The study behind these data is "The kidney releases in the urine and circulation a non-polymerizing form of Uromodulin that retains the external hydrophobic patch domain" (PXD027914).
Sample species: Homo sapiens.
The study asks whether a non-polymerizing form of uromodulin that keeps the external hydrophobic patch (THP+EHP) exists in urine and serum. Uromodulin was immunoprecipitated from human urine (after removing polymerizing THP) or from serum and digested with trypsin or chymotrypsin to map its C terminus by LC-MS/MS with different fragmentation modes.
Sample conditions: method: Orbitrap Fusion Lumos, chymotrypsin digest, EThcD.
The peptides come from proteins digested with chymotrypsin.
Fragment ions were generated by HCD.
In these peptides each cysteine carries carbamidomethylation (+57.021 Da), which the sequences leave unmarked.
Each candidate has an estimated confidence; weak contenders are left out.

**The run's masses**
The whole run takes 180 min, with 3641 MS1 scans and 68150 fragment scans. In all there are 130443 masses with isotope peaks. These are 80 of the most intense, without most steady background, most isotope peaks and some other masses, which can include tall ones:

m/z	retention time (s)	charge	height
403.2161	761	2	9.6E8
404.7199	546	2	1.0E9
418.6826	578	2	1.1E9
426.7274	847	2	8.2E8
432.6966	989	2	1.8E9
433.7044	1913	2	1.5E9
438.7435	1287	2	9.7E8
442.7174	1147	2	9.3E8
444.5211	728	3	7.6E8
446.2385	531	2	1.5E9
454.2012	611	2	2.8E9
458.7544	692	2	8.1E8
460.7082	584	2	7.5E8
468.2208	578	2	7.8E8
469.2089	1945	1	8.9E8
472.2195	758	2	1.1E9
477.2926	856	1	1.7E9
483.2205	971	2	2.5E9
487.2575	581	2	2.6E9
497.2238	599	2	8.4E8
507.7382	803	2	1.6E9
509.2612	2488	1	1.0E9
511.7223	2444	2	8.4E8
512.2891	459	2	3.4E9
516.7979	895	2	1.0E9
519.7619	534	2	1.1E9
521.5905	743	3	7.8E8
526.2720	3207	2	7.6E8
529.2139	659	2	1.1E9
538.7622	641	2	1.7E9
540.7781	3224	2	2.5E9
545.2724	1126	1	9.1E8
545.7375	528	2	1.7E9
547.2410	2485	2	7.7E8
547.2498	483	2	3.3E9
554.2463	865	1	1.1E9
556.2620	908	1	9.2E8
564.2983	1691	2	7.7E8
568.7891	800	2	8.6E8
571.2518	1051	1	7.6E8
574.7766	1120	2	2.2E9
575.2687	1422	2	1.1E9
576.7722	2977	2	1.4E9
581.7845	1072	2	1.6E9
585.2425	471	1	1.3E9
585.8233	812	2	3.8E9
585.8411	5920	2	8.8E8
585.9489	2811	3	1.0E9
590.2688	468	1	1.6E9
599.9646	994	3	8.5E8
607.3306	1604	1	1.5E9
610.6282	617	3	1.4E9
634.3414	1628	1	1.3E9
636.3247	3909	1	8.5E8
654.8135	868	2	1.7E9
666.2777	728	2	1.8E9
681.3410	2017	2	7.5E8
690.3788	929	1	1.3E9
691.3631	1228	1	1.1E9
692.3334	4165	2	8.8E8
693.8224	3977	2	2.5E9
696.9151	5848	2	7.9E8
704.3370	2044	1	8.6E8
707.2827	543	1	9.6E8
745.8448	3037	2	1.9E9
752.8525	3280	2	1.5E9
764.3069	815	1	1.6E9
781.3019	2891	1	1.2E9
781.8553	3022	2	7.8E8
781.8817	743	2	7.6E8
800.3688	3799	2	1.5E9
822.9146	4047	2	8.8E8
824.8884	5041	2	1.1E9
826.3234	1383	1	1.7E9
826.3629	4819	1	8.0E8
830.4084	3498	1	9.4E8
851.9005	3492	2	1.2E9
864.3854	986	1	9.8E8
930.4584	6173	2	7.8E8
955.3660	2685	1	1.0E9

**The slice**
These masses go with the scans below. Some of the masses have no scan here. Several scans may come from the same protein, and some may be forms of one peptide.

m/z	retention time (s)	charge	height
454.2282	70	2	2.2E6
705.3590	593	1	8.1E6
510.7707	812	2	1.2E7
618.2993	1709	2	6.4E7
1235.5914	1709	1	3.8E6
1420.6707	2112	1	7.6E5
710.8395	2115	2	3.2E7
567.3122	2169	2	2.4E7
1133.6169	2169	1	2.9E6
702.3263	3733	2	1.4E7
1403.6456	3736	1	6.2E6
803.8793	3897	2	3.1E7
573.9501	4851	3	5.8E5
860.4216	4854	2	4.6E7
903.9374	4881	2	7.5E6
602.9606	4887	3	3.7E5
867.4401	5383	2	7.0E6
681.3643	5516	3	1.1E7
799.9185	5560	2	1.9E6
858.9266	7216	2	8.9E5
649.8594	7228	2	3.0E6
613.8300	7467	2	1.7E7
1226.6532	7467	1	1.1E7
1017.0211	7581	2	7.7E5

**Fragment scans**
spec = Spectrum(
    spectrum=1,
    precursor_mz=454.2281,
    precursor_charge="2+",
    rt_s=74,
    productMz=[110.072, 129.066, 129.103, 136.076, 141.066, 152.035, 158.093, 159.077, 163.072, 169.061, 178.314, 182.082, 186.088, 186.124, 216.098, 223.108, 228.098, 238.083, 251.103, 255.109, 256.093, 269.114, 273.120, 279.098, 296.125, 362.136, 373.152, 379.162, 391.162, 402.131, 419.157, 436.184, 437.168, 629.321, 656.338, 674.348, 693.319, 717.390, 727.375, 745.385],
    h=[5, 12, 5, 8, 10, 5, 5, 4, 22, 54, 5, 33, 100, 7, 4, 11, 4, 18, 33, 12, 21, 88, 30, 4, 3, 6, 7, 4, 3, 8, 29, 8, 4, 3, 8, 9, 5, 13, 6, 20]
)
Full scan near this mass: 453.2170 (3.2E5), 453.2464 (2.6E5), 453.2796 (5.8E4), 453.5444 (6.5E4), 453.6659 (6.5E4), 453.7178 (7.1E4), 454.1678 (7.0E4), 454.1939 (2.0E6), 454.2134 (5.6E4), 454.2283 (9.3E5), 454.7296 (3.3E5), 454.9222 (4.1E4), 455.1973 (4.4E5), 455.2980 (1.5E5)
Ranked matches:
1) EVRTSTASG [0.70]
2) something else [0.30]
Source protein: Basement membrane-specific heparan sulfate proteoglycan core protein (HSPG2, P98160), if the peptide is right
Annotation: 163.072 -> y2 | 674.348 -> b6 | 745.385 -> b7 | 216.098 -> y3-H2O | 656.338 -> b6-H2O | 727.375 -> b7-H2O | 717.390 -> a7

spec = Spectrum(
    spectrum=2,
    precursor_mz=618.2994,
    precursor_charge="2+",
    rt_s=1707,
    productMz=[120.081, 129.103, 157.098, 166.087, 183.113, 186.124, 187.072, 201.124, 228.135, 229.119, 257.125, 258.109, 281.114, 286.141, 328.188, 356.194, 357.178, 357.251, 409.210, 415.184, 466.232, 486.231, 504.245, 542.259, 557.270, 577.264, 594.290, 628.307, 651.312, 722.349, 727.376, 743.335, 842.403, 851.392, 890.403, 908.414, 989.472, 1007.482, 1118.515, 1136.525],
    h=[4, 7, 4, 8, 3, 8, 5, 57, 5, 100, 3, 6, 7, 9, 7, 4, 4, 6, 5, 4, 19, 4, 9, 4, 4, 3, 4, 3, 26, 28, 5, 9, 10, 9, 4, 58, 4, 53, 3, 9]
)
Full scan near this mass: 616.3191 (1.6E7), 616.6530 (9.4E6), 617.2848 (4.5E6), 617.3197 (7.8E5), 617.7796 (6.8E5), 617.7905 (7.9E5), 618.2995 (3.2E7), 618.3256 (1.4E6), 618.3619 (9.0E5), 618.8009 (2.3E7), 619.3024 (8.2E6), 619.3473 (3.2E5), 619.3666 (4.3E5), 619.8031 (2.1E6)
Ranked matches:
1) VEVGEAGQGKDF [0.99]
Source protein: Basement membrane-specific heparan sulfate proteoglycan core protein (HSPG2, P98160)
Annotation: 166.087 -> y1 | 281.114 -> y2 | 409.210 -> y3 | 466.232 -> y4 | 594.290 -> y5 | 651.312 -> y6 | 722.349 -> y7 | 851.392 -> y8 | 908.414 -> y9 | 1007.482 -> y10 | 504.245 -> y10 2+ | 1136.525 -> y11 | 229.119 -> b2 | 328.188 -> b3 | 577.264 -> y5-NH3 | 890.403 -> y9-H2O | 989.472 -> y10-H2O | 1118.515 -> y11-H2O | 201.124 -> a2 | 129.103 -> internal VG-CO | 157.098 -> internal VG | 186.124 -> internal GK | 187.072 -> internal GE | 257.125 -> internal AGQ | 258.109 -> internal GEA | 286.141 -> internal EVG | 357.178 -> internal VGEA | 415.184 -> internal EVGE | 120.081 -> imm. F

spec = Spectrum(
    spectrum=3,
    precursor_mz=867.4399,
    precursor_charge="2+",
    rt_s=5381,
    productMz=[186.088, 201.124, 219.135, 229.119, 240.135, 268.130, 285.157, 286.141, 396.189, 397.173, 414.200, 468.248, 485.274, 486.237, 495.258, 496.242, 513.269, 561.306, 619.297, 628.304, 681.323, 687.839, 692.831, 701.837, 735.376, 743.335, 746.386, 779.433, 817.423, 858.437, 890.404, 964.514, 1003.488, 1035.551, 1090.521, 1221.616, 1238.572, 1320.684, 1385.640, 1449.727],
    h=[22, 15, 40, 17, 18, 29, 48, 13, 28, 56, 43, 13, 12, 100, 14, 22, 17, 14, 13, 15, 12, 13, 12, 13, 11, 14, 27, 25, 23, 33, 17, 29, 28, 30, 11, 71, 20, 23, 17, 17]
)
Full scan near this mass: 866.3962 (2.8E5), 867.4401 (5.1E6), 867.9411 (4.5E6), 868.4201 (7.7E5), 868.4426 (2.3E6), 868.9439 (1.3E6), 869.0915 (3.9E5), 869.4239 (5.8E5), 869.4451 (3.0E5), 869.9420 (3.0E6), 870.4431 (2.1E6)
Ranked matches:
1) QGVEVGEAGQGKDFISL [0.99]
Source protein: Basement membrane-specific heparan sulfate proteoglycan core protein (HSPG2, P98160)
Annotation: 219.135 -> y2 | 779.433 -> y7 | 964.514 -> y9 | 1035.551 -> y10 | 1221.616 -> y12 | 1320.684 -> y13 | 1449.727 -> y14 | 186.088 -> b2 | 285.157 -> b3 | 414.200 -> b4 | 513.269 -> b5 | 628.304 -> b13 2+ | 701.837 -> b14 2+ | 201.124 -> y2-H2O | 268.130 -> b3-NH3 | 396.189 -> b4-H2O | 397.173 -> b4-NH3 | 495.258 -> b5-H2O | 496.242 -> b5-NH3 | 681.323 -> b7-H2O | 1238.572 -> b13-NH3 | 619.297 -> b13-H2O 2+ | 1385.640 -> b14-NH3 | 692.831 -> b14-H2O 2+ | 485.274 -> a5 | 858.437 -> p-H2O 2+ | 229.119 -> internal VE | 286.141 -> internal GVE

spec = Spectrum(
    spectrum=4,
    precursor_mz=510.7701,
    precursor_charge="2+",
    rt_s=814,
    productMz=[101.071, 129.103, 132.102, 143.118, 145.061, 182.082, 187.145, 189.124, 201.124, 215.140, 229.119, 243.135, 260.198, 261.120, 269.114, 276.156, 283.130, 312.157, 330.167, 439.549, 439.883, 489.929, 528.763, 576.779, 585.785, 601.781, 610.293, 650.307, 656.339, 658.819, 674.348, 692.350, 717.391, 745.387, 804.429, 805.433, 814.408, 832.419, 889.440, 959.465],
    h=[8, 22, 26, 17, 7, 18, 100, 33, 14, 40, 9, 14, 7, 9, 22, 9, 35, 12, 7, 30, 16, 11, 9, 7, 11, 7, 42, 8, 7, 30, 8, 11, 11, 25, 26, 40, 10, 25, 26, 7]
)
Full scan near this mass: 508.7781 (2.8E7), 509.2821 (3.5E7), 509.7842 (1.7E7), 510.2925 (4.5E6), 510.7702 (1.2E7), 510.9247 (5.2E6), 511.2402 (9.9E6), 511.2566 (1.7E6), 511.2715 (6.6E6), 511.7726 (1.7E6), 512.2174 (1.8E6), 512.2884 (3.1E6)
Ranked matches:
1) EVRTSTASGL [0.99]
Source protein: Basement membrane-specific heparan sulfate proteoglycan core protein (HSPG2, P98160)
Annotation: 132.102 -> y1 | 189.124 -> y2 | 276.156 -> y3 | 229.119 -> b2 | 674.348 -> b6 | 745.387 -> b7 | 832.419 -> b8 | 889.440 -> b9 | 656.339 -> b6-H2O | 814.408 -> b8-H2O | 201.124 -> a2 | 717.391 -> a7 | 804.429 -> a8

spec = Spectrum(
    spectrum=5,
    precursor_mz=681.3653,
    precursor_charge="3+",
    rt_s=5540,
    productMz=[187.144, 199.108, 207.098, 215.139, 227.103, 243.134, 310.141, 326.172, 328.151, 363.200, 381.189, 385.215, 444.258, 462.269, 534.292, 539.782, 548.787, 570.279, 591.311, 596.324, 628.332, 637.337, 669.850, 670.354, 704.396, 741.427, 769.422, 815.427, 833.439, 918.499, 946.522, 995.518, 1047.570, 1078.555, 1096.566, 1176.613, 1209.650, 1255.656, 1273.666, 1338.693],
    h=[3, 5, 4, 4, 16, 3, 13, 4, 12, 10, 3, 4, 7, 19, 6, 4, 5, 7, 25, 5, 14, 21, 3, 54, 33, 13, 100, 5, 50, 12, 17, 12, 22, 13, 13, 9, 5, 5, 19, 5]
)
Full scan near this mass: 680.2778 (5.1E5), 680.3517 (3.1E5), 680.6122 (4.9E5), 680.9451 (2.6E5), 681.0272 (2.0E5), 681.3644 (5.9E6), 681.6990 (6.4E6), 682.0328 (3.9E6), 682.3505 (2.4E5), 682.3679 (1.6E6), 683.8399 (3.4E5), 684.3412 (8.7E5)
Ranked matches:
1) SRSLPEVPETIELEVRTS [0.99]
Source protein: Basement membrane-specific heparan sulfate proteoglycan core protein (HSPG2, P98160)
Annotation: 207.098 -> y2 | 363.200 -> y3 | 462.269 -> y4 | 591.311 -> y5 | 704.396 -> y6 | 833.439 -> y7 | 946.522 -> y8 | 1047.570 -> y9 | 1176.613 -> y10 | 1273.666 -> y11 | 637.337 -> y11 2+ | 444.258 -> b4 | 670.354 -> b6 | 769.422 -> b7 | 385.215 -> b7 2+ | 995.518 -> b9 | 1096.566 -> b10 | 548.787 -> b10 2+ | 1209.650 -> b11 | 1338.693 -> b12 | 669.850 -> b12 2+ | 918.499 -> b16 2+ | 815.427 -> y7-H2O | 1255.656 -> y11-H2O | 628.332 -> y11-H2O 2+ | 1078.555 -> b10-H2O | 539.782 -> b10-H2O 2+ | 596.324 -> b11-H2O 2+ | 741.427 -> a7 | 187.144 -> internal TI-CO | 199.108 -> internal PE-CO | 215.139 -> internal TI | 227.103 -> internal PE | 243.134 -> internal IE | 310.141 -> internal PET-H2O | 326.172 -> internal PEV | 328.151 -> internal PET | 570.279 -> internal PETIE

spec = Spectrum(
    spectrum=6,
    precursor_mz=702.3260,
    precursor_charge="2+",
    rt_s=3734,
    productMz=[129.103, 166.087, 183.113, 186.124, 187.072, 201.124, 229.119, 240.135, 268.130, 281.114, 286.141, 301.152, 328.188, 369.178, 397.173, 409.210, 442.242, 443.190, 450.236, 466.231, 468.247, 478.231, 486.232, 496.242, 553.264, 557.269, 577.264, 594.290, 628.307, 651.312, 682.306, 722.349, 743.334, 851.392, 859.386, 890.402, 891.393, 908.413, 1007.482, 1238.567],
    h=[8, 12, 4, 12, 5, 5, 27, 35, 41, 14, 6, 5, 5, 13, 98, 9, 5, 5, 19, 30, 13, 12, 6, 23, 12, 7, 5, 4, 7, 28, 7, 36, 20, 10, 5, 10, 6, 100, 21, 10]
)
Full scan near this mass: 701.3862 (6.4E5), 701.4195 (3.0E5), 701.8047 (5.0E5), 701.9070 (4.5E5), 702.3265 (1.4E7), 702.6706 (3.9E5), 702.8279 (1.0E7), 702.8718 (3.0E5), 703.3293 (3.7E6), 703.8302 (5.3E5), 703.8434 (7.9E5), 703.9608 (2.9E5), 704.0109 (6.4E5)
Relative to scan 2, this peptide measures about 168.05 Da heavier. The peaks in common include that scan's y3, y4, y5, y6, y7, y8, y9 and y10. Moved by the same mass: scan 2's b2 to 397.173 (b4 here), b3 to 496.242 (b5 here).
Ranked matches:
1) [Gln->pyro-Glu]-QGVEVGEAGQGKDF [0.99]
Source protein: Basement membrane-specific heparan sulfate proteoglycan core protein (HSPG2, P98160)
Annotation: 166.087 -> y1 | 281.114 -> y2 | 409.210 -> y3 | 466.231 -> y4 | 594.290 -> y5 | 651.312 -> y6 | 722.349 -> y7 | 851.392 -> y8 | 908.413 -> y9 | 1007.482 -> y10 | 268.130 -> b3 | 397.173 -> b4 | 496.242 -> b5 | 553.264 -> b6 | 682.306 -> b7 | 1238.567 -> b13 | 577.264 -> y5-NH3 | 890.402 -> y9-H2O | 891.393 -> y9-NH3 | 478.231 -> b5-H2O | 240.135 -> a3 | 369.178 -> a4 | 468.247 -> a5 | 186.124 -> internal GK | 187.072 -> internal GE | 201.124 -> internal VE-CO | 229.119 -> internal VE | 286.141 -> internal GVE | 301.152 -> internal GKD | 328.188 -> internal VEV

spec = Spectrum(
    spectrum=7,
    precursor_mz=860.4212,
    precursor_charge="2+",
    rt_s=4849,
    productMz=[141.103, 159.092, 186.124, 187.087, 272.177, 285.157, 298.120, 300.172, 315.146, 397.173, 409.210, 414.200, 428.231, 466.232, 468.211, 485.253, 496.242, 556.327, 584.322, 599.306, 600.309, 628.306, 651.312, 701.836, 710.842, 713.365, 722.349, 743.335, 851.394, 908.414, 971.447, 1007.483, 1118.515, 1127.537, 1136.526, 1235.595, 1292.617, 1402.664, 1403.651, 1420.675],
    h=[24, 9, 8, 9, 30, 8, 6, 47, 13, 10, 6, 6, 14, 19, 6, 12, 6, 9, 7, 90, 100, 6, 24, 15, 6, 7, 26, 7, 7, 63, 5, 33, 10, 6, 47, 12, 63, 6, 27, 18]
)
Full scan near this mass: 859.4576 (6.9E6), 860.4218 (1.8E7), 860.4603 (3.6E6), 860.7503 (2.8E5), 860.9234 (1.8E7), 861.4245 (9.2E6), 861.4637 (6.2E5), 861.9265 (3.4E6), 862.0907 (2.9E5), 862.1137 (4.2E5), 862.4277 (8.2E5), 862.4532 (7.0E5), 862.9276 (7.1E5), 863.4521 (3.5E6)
Against scan 2, the neutral mass is about 484.24 Da heavier. Shared peaks include that scan's y3, y4, y6, y7, y8, y9, y10 and y11. Shifted by that mass: that scan's b2 to 713.365 (b6 here).
Ranked matches:
1) LWQGVEVGEAGQGKDF [0.99]
Source protein: Basement membrane-specific heparan sulfate proteoglycan core protein (HSPG2, P98160)
Annotation: 409.210 -> y3 | 466.232 -> y4 | 651.312 -> y6 | 722.349 -> y7 | 851.394 -> y8 | 908.414 -> y9 | 1007.483 -> y10 | 1136.526 -> y11 | 1235.595 -> y12 | 1292.617 -> y13 | 1420.675 -> y14 | 710.842 -> y14 2+ | 300.172 -> b2 | 428.231 -> b3 | 485.253 -> b4 | 584.322 -> b5 | 713.365 -> b6 | 1118.515 -> y11-H2O | 1402.664 -> y14-H2O | 1403.651 -> y14-NH3 | 701.836 -> y14-H2O 2+ | 272.177 -> a2 | 556.327 -> a5 | 186.124 -> internal GK | 285.157 -> internal QGV | 315.146 -> internal WQ | 414.200 -> internal QGVE | 159.092 -> imm. W

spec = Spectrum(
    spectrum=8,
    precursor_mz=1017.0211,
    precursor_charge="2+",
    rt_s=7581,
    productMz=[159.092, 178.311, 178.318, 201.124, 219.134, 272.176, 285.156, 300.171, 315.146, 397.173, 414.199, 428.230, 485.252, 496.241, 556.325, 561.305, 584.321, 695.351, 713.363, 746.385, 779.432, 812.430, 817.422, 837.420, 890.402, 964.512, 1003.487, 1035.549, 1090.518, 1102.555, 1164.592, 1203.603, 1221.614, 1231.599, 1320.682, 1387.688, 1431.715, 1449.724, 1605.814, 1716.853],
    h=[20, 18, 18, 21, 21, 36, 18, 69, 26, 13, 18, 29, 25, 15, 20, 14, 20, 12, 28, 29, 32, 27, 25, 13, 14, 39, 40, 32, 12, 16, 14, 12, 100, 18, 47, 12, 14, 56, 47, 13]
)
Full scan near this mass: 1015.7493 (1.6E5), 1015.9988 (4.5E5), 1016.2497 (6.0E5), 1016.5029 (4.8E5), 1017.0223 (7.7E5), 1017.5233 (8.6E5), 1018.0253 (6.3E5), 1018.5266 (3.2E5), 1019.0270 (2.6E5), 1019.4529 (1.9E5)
Against scan 3, the neutral mass is about 299.16 Da heavier. The peaks in common include that scan's y2, y7, y9, y10, y12, y13 and y14. Shifted by that mass: that scan's b2 to 485.252 (b4 here), b3 to 584.321 (b5 here), b4 to 713.363 (b6 here), b5 to 812.430 (b7 here).
Ranked matches:
1) LWQGVEVGEAGQGKDFISL [0.99]
Source protein: Basement membrane-specific heparan sulfate proteoglycan core protein (HSPG2, P98160)
Annotation: 219.134 -> y2 | 779.432 -> y7 | 964.512 -> y9 | 1035.549 -> y10 | 1164.592 -> y11 | 1221.614 -> y12 | 1320.682 -> y13 | 1449.724 -> y14 | 1605.814 -> y16 | 300.171 -> b2 | 428.230 -> b3 | 485.252 -> b4 | 584.321 -> b5 | 713.363 -> b6 | 812.430 -> b7 | 201.124 -> y2-H2O | 1203.603 -> y12-H2O | 1431.715 -> y14-H2O | 1716.853 -> y17-NH3 | 695.351 -> b6-H2O | 272.176 -> a2 | 556.325 -> a5 | 285.156 -> internal QGV | 315.146 -> internal WQ | 414.199 -> internal QGVE | 159.092 -> imm. W

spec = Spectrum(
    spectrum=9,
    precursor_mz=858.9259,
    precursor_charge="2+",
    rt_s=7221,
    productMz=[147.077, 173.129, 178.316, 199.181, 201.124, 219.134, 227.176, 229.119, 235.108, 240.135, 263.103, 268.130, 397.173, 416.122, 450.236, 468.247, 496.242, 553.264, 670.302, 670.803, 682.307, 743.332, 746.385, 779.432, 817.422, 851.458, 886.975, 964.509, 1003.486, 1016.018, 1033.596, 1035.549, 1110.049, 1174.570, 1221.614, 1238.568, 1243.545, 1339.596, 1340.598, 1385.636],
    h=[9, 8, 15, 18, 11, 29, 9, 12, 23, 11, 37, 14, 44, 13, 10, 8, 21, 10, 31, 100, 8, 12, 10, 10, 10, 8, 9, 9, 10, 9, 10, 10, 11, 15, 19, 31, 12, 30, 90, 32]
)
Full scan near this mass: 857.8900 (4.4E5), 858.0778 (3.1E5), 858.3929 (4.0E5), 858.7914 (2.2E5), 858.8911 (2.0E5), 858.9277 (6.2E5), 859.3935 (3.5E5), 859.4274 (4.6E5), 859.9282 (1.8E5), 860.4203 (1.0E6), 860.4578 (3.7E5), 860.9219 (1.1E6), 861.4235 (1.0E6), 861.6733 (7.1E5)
Relative to scan 3, the neutral mass is about 17.03 Da lighter. The peaks in common include scan 3's y2, y7, y9, y10 and y12. Shifted by that mass: that scan's b3 to 268.130, b4 to 397.173, b5 to 496.242.
Ranked matches:
1) [Gln->pyro-Glu]-QGVEVGEAGQGKDFISL [0.99]
Source protein: Basement membrane-specific heparan sulfate proteoglycan core protein (HSPG2, P98160)
Annotation: 219.134 -> y2 | 779.432 -> y7 | 964.509 -> y9 | 1035.549 -> y10 | 1221.614 -> y12 | 268.130 -> b3 | 397.173 -> b4 | 496.242 -> b5 | 553.264 -> b6 | 682.307 -> b7 | 1238.568 -> b13 | 1385.636 -> b14 | 201.124 -> y2-H2O | 240.135 -> a3 | 468.247 -> a5

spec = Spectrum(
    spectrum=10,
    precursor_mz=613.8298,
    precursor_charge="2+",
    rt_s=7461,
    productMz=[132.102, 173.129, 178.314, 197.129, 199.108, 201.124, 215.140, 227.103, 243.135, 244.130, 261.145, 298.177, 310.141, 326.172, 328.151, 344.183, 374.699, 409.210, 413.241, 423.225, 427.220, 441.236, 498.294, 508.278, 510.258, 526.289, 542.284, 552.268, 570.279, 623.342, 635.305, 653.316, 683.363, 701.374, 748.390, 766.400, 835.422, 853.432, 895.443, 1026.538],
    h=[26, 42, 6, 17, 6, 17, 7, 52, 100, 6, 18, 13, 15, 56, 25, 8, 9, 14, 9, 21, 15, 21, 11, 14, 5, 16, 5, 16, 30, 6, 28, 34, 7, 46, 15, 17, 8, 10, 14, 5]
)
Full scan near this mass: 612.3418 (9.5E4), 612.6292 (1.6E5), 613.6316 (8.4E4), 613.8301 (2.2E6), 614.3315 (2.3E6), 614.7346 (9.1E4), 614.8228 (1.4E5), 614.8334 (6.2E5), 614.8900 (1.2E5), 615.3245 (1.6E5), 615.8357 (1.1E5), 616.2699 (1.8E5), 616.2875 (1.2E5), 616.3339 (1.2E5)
Ranked matches:
1) SLPEVPETIEL [0.99]
Source protein: Basement membrane-specific heparan sulfate proteoglycan core protein (HSPG2, P98160)
Annotation: 132.102 -> y1 | 261.145 -> y2 | 701.374 -> y6 | 1026.538 -> y9 | 201.124 -> b2 | 298.177 -> b3 | 427.220 -> b4 | 526.289 -> b5 | 623.342 -> b6 | 853.432 -> b8 | 243.135 -> y2-H2O | 683.363 -> y6-H2O | 409.210 -> b4-H2O | 508.278 -> b5-H2O | 835.422 -> b8-H2O | 173.129 -> a2 | 498.294 -> a5 | 197.129 -> internal VP | 199.108 -> internal PE-CO | 215.140 -> internal TI | 227.103 -> internal PE | 310.141 -> internal PET-H2O | 326.172 -> internal PEV | 328.151 -> internal PET | 344.183 -> internal ETI | 423.225 -> internal PEVP | 441.236 -> internal PETI | 552.268 -> internal PEVPE | 570.279 -> internal PETIE | 653.316 -> internal PEVPET

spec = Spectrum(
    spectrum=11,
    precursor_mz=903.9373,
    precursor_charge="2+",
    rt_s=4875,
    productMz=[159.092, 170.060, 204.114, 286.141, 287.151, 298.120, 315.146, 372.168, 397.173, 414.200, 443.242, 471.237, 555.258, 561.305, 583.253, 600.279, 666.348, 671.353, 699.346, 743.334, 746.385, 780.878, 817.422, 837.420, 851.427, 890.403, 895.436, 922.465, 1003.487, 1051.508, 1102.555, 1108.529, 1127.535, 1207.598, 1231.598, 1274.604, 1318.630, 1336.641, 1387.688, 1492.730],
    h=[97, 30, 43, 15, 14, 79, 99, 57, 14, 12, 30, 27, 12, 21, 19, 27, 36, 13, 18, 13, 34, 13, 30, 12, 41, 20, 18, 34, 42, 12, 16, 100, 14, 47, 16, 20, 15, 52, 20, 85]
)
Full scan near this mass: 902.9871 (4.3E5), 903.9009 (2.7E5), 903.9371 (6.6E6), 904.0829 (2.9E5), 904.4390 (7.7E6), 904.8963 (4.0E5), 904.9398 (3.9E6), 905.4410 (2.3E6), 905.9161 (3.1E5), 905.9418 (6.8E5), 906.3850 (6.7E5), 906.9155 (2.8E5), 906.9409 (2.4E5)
Ranked matches:
1) WQGVEVGEAGQGKDFIS [0.99]
Source protein: Basement membrane-specific heparan sulfate proteoglycan core protein (HSPG2, P98160)
Annotation: 666.348 -> y6 | 851.427 -> y8 | 922.465 -> y9 | 1051.508 -> y10 | 1108.529 -> y11 | 1207.598 -> y12 | 1336.641 -> y13 | 1492.730 -> y15 | 315.146 -> b2 | 372.168 -> b3 | 471.237 -> b4 | 600.279 -> b5 | 699.346 -> b6 | 1318.630 -> y13-H2O | 298.120 -> b2-NH3 | 583.253 -> b5-NH3 | 287.151 -> a2 | 443.242 -> a4 | 671.353 -> a6 | 286.141 -> internal GVE | 414.200 -> internal QGVE | 159.092 -> imm. W

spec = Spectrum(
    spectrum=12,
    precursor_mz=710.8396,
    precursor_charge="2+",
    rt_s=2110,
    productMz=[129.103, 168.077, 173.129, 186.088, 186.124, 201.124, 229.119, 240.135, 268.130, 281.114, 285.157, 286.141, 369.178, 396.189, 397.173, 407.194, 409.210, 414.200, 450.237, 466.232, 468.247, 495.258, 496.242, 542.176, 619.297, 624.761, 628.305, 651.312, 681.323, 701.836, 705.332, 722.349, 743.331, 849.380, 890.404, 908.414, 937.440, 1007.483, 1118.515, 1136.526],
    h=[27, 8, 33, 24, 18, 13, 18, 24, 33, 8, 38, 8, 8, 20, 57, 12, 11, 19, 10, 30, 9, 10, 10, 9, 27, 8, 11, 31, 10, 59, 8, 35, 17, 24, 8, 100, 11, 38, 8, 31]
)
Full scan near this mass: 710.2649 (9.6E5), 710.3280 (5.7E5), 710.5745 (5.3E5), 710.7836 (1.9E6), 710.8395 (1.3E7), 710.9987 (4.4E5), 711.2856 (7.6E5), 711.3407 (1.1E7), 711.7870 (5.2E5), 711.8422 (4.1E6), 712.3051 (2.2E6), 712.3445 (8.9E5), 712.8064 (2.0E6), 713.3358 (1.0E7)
Relative to scan 6, the neutral mass is about 17.03 Da heavier. Recurring here: scan 6's y2, y3, y4, y6, y7, y9 and y10. Shifted by that mass: that scan's b3 to 285.157, b4 to 414.200.
Ranked matches:
1) QGVEVGEAGQGKDF [0.99]
Source protein: Basement membrane-specific heparan sulfate proteoglycan core protein (HSPG2, P98160)
Annotation: 281.114 -> y2 | 409.210 -> y3 | 466.232 -> y4 | 651.312 -> y6 | 722.349 -> y7 | 908.414 -> y9 | 1007.483 -> y10 | 1136.526 -> y11 | 186.088 -> b2 | 285.157 -> b3 | 414.200 -> b4 | 628.305 -> b13 2+ | 890.404 -> y9-H2O | 1118.515 -> y11-H2O | 168.077 -> b2-H2O | 268.130 -> b3-NH3 | 396.189 -> b4-H2O | 397.173 -> b4-NH3 | 495.258 -> b5-H2O | 496.242 -> b5-NH3 | 681.323 -> b7-H2O | 937.440 -> b10-H2O | 619.297 -> b13-H2O 2+ | 701.836 -> p-H2O 2+ | 186.124 -> internal GK | 201.124 -> internal VE-CO | 229.119 -> internal VE | 286.141 -> internal GVE

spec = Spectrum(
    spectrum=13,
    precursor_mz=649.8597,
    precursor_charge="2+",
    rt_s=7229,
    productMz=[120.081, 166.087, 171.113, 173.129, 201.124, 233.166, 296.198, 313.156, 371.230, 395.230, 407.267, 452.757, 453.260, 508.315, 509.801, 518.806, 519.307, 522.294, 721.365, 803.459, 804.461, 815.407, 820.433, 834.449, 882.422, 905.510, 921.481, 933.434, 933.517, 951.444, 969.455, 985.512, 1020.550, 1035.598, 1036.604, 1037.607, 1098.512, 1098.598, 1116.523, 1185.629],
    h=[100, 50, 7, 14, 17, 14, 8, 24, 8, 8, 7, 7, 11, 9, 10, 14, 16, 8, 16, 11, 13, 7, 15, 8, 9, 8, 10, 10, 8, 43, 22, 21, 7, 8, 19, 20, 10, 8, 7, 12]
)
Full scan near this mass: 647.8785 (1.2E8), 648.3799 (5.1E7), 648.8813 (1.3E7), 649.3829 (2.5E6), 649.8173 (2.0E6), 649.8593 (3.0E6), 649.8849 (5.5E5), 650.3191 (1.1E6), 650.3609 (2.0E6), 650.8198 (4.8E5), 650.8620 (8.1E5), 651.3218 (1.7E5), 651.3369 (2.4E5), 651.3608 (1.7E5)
Ranked matches:
1) ISLGLQDGHLVF [0.99]
Source protein: Basement membrane-specific heparan sulfate proteoglycan core protein (HSPG2, P98160)
Annotation: 166.087 -> y1 | 815.407 -> y7 | 985.512 -> y9 | 1098.598 -> y10 | 1185.629 -> y11 | 201.124 -> b2 | 371.230 -> b4 | 921.481 -> b9 | 296.198 -> b3-H2O | 173.129 -> a2 | 171.113 -> internal LG | 120.081 -> imm. F

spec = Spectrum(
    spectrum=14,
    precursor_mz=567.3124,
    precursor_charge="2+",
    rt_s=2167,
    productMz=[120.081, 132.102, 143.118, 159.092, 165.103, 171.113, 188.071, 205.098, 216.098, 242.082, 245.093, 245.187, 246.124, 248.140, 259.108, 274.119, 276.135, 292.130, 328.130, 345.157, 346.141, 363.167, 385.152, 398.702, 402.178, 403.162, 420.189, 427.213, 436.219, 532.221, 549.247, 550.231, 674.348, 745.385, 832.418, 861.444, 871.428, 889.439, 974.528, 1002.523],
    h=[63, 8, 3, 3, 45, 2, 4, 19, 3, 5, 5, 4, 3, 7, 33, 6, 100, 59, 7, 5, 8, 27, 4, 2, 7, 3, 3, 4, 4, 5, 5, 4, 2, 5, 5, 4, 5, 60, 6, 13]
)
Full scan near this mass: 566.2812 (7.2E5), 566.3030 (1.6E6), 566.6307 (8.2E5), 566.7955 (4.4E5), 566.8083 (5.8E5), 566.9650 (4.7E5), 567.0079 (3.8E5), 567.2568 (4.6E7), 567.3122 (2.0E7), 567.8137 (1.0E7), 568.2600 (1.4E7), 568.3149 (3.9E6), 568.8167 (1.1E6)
Relative to scan 4, this peptide measures about 113.08 Da heavier. Recurring here: scan 4's b6, b7, b8, b9 and y1.
Ranked matches:
1) EVRTSTASGLL [0.95]
Source protein: Basement membrane-specific heparan sulfate proteoglycan core protein (HSPG2, P98160)
Annotation: 132.102 -> y1 | 245.187 -> y2 | 674.348 -> b6 | 745.385 -> b7 | 832.418 -> b8 | 889.439 -> b9 | 1002.523 -> b10 | 871.428 -> b9-H2O | 436.219 -> b9-H2O 2+ | 861.444 -> a9 | 974.528 -> a10

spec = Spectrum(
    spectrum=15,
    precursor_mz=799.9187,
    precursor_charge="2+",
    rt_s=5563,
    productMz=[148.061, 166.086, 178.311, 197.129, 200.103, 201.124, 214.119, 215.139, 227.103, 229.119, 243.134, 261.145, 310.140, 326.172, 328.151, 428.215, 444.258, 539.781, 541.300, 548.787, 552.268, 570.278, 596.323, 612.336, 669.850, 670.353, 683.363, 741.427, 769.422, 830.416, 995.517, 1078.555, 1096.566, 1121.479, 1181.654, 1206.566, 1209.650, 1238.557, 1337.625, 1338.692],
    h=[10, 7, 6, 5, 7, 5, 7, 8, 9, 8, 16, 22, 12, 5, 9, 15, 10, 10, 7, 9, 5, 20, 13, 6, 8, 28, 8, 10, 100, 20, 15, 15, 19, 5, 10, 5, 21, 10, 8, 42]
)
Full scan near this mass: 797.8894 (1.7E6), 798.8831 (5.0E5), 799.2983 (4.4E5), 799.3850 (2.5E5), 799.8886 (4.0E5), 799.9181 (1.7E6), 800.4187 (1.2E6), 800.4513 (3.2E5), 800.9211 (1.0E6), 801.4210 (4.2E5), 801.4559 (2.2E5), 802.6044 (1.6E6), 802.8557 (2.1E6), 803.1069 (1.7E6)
Relative to scan 5, this peptide measures about 443.25 Da lighter. Recurring here: scan 5's b6, b7, b9, b10, b10 2+, b11, b12 and b12 2+. Moved by the same mass: scan 5's y5 to 148.061 (y1 here), y6 to 261.145 (y2 here), y11 to 830.416 (y7 here).
Ranked matches:
1) SRSLPEVPETIELE [0.99]
Source protein: Basement membrane-specific heparan sulfate proteoglycan core protein (HSPG2, P98160)
Annotation: 148.061 -> y1 | 261.145 -> y2 | 830.416 -> y7 | 444.258 -> b4 | 670.353 -> b6 | 769.422 -> b7 | 995.517 -> b9 | 1096.566 -> b10 | 548.787 -> b10 2+ | 1209.650 -> b11 | 1338.692 -> b12 | 669.850 -> b12 2+ | 243.134 -> y2-H2O | 1078.555 -> b10-H2O | 539.781 -> b10-H2O 2+ | 596.323 -> b11-H2O 2+ | 741.427 -> a7 | 1181.654 -> a11 | 197.129 -> internal VP | 201.124 -> internal SL | 215.139 -> internal TI | 227.103 -> internal PE | 229.119 -> internal EV | 310.140 -> internal PET-H2O | 326.172 -> internal PEV | 328.151 -> internal PET | 552.268 -> internal PEVPE | 570.278 -> internal PETIE | 683.363 -> internal PETIEL

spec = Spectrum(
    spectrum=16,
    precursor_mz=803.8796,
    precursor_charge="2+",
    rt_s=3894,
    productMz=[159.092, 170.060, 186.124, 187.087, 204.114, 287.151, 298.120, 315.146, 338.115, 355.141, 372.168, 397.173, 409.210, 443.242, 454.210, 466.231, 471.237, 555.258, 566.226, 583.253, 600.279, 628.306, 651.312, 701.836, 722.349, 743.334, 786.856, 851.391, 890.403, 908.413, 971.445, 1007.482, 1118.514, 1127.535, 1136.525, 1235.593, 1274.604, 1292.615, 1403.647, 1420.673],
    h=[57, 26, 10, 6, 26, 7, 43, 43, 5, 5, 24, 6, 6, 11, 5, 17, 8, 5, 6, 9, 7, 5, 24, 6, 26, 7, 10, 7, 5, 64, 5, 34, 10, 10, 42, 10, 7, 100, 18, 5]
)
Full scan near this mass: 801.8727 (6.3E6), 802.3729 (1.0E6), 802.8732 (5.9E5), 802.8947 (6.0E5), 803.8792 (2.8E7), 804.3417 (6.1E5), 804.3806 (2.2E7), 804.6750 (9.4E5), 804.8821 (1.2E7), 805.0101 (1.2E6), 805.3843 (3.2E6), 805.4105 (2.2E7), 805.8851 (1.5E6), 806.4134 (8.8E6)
Against scan 7, this peptide measures about 113.08 Da lighter. Recurring here: that scan's y7, y8, y9, y10, y11, y12, y13 and y14. Moved by the same mass: scan 7's b3 to 315.146 (b2 here), b4 to 372.168 (b3 here), b5 to 471.237 (b4 here), b6 to 600.279 (b5 here).
Ranked matches:
1) WQGVEVGEAGQGKDF [0.99]
Source protein: Basement membrane-specific heparan sulfate proteoglycan core protein (HSPG2, P98160)
Annotation: 409.210 -> y3 | 466.231 -> y4 | 651.312 -> y6 | 722.349 -> y7 | 851.391 -> y8 | 908.413 -> y9 | 1007.482 -> y10 | 1136.525 -> y11 | 1235.593 -> y12 | 1292.615 -> y13 | 1420.673 -> y14 | 315.146 -> b2 | 372.168 -> b3 | 471.237 -> b4 | 600.279 -> b5 | 890.403 -> y9-H2O | 1118.514 -> y11-H2O | 1274.604 -> y13-H2O | 1403.647 -> y14-NH3 | 701.836 -> y14-H2O 2+ | 298.120 -> b2-NH3 | 355.141 -> b3-NH3 | 454.210 -> b4-NH3 | 583.253 -> b5-NH3 | 287.151 -> a2 | 443.242 -> a4 | 186.124 -> internal GK | 159.092 -> imm. W

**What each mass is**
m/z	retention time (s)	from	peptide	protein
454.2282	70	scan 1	EVRTSTASG (uncertain)	HSPG2, if the peptide is right
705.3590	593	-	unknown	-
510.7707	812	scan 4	EVRTSTASGL	HSPG2
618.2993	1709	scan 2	VEVGEAGQGKDF	HSPG2
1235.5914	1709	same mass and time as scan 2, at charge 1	VEVGEAGQGKDF	HSPG2
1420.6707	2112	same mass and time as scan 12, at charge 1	QGVEVGEAGQGKDF	HSPG2
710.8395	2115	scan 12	QGVEVGEAGQGKDF	HSPG2
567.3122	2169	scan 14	EVRTSTASGLL	HSPG2
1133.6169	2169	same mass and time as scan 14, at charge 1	EVRTSTASGLL	HSPG2
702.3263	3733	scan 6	[Gln->pyro-Glu]-QGVEVGEAGQGKDF	HSPG2
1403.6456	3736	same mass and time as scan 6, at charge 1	[Gln->pyro-Glu]-QGVEVGEAGQGKDF	HSPG2
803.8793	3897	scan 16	WQGVEVGEAGQGKDF	HSPG2
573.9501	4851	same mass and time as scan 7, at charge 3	LWQGVEVGEAGQGKDF	HSPG2
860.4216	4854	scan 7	LWQGVEVGEAGQGKDF	HSPG2
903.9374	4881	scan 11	WQGVEVGEAGQGKDFIS	HSPG2
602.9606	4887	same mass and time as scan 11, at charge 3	WQGVEVGEAGQGKDFIS	HSPG2
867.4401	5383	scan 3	QGVEVGEAGQGKDFISL	HSPG2
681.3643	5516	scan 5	SRSLPEVPETIELEVRTS	HSPG2
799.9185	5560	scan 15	SRSLPEVPETIELE	HSPG2
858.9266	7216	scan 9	[Gln->pyro-Glu]-QGVEVGEAGQGKDFISL	HSPG2
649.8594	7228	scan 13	ISLGLQDGHLVF	HSPG2
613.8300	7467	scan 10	SLPEVPETIEL	HSPG2
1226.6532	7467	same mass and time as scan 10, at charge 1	SLPEVPETIEL	HSPG2
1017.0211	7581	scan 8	LWQGVEVGEAGQGKDFISL	HSPG2

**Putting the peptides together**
- Scans 2, 3, 4, 5, 6, 7, 8, 9, 10, 11, 12, 13, 14, 15 and 16: 13 peptides of Basement membrane-specific heparan sulfate proteoglycan core protein (HSPG2, P98160). These scans cover residues 4220-4271 of its 4391 residues. Scan 1 may belong here too.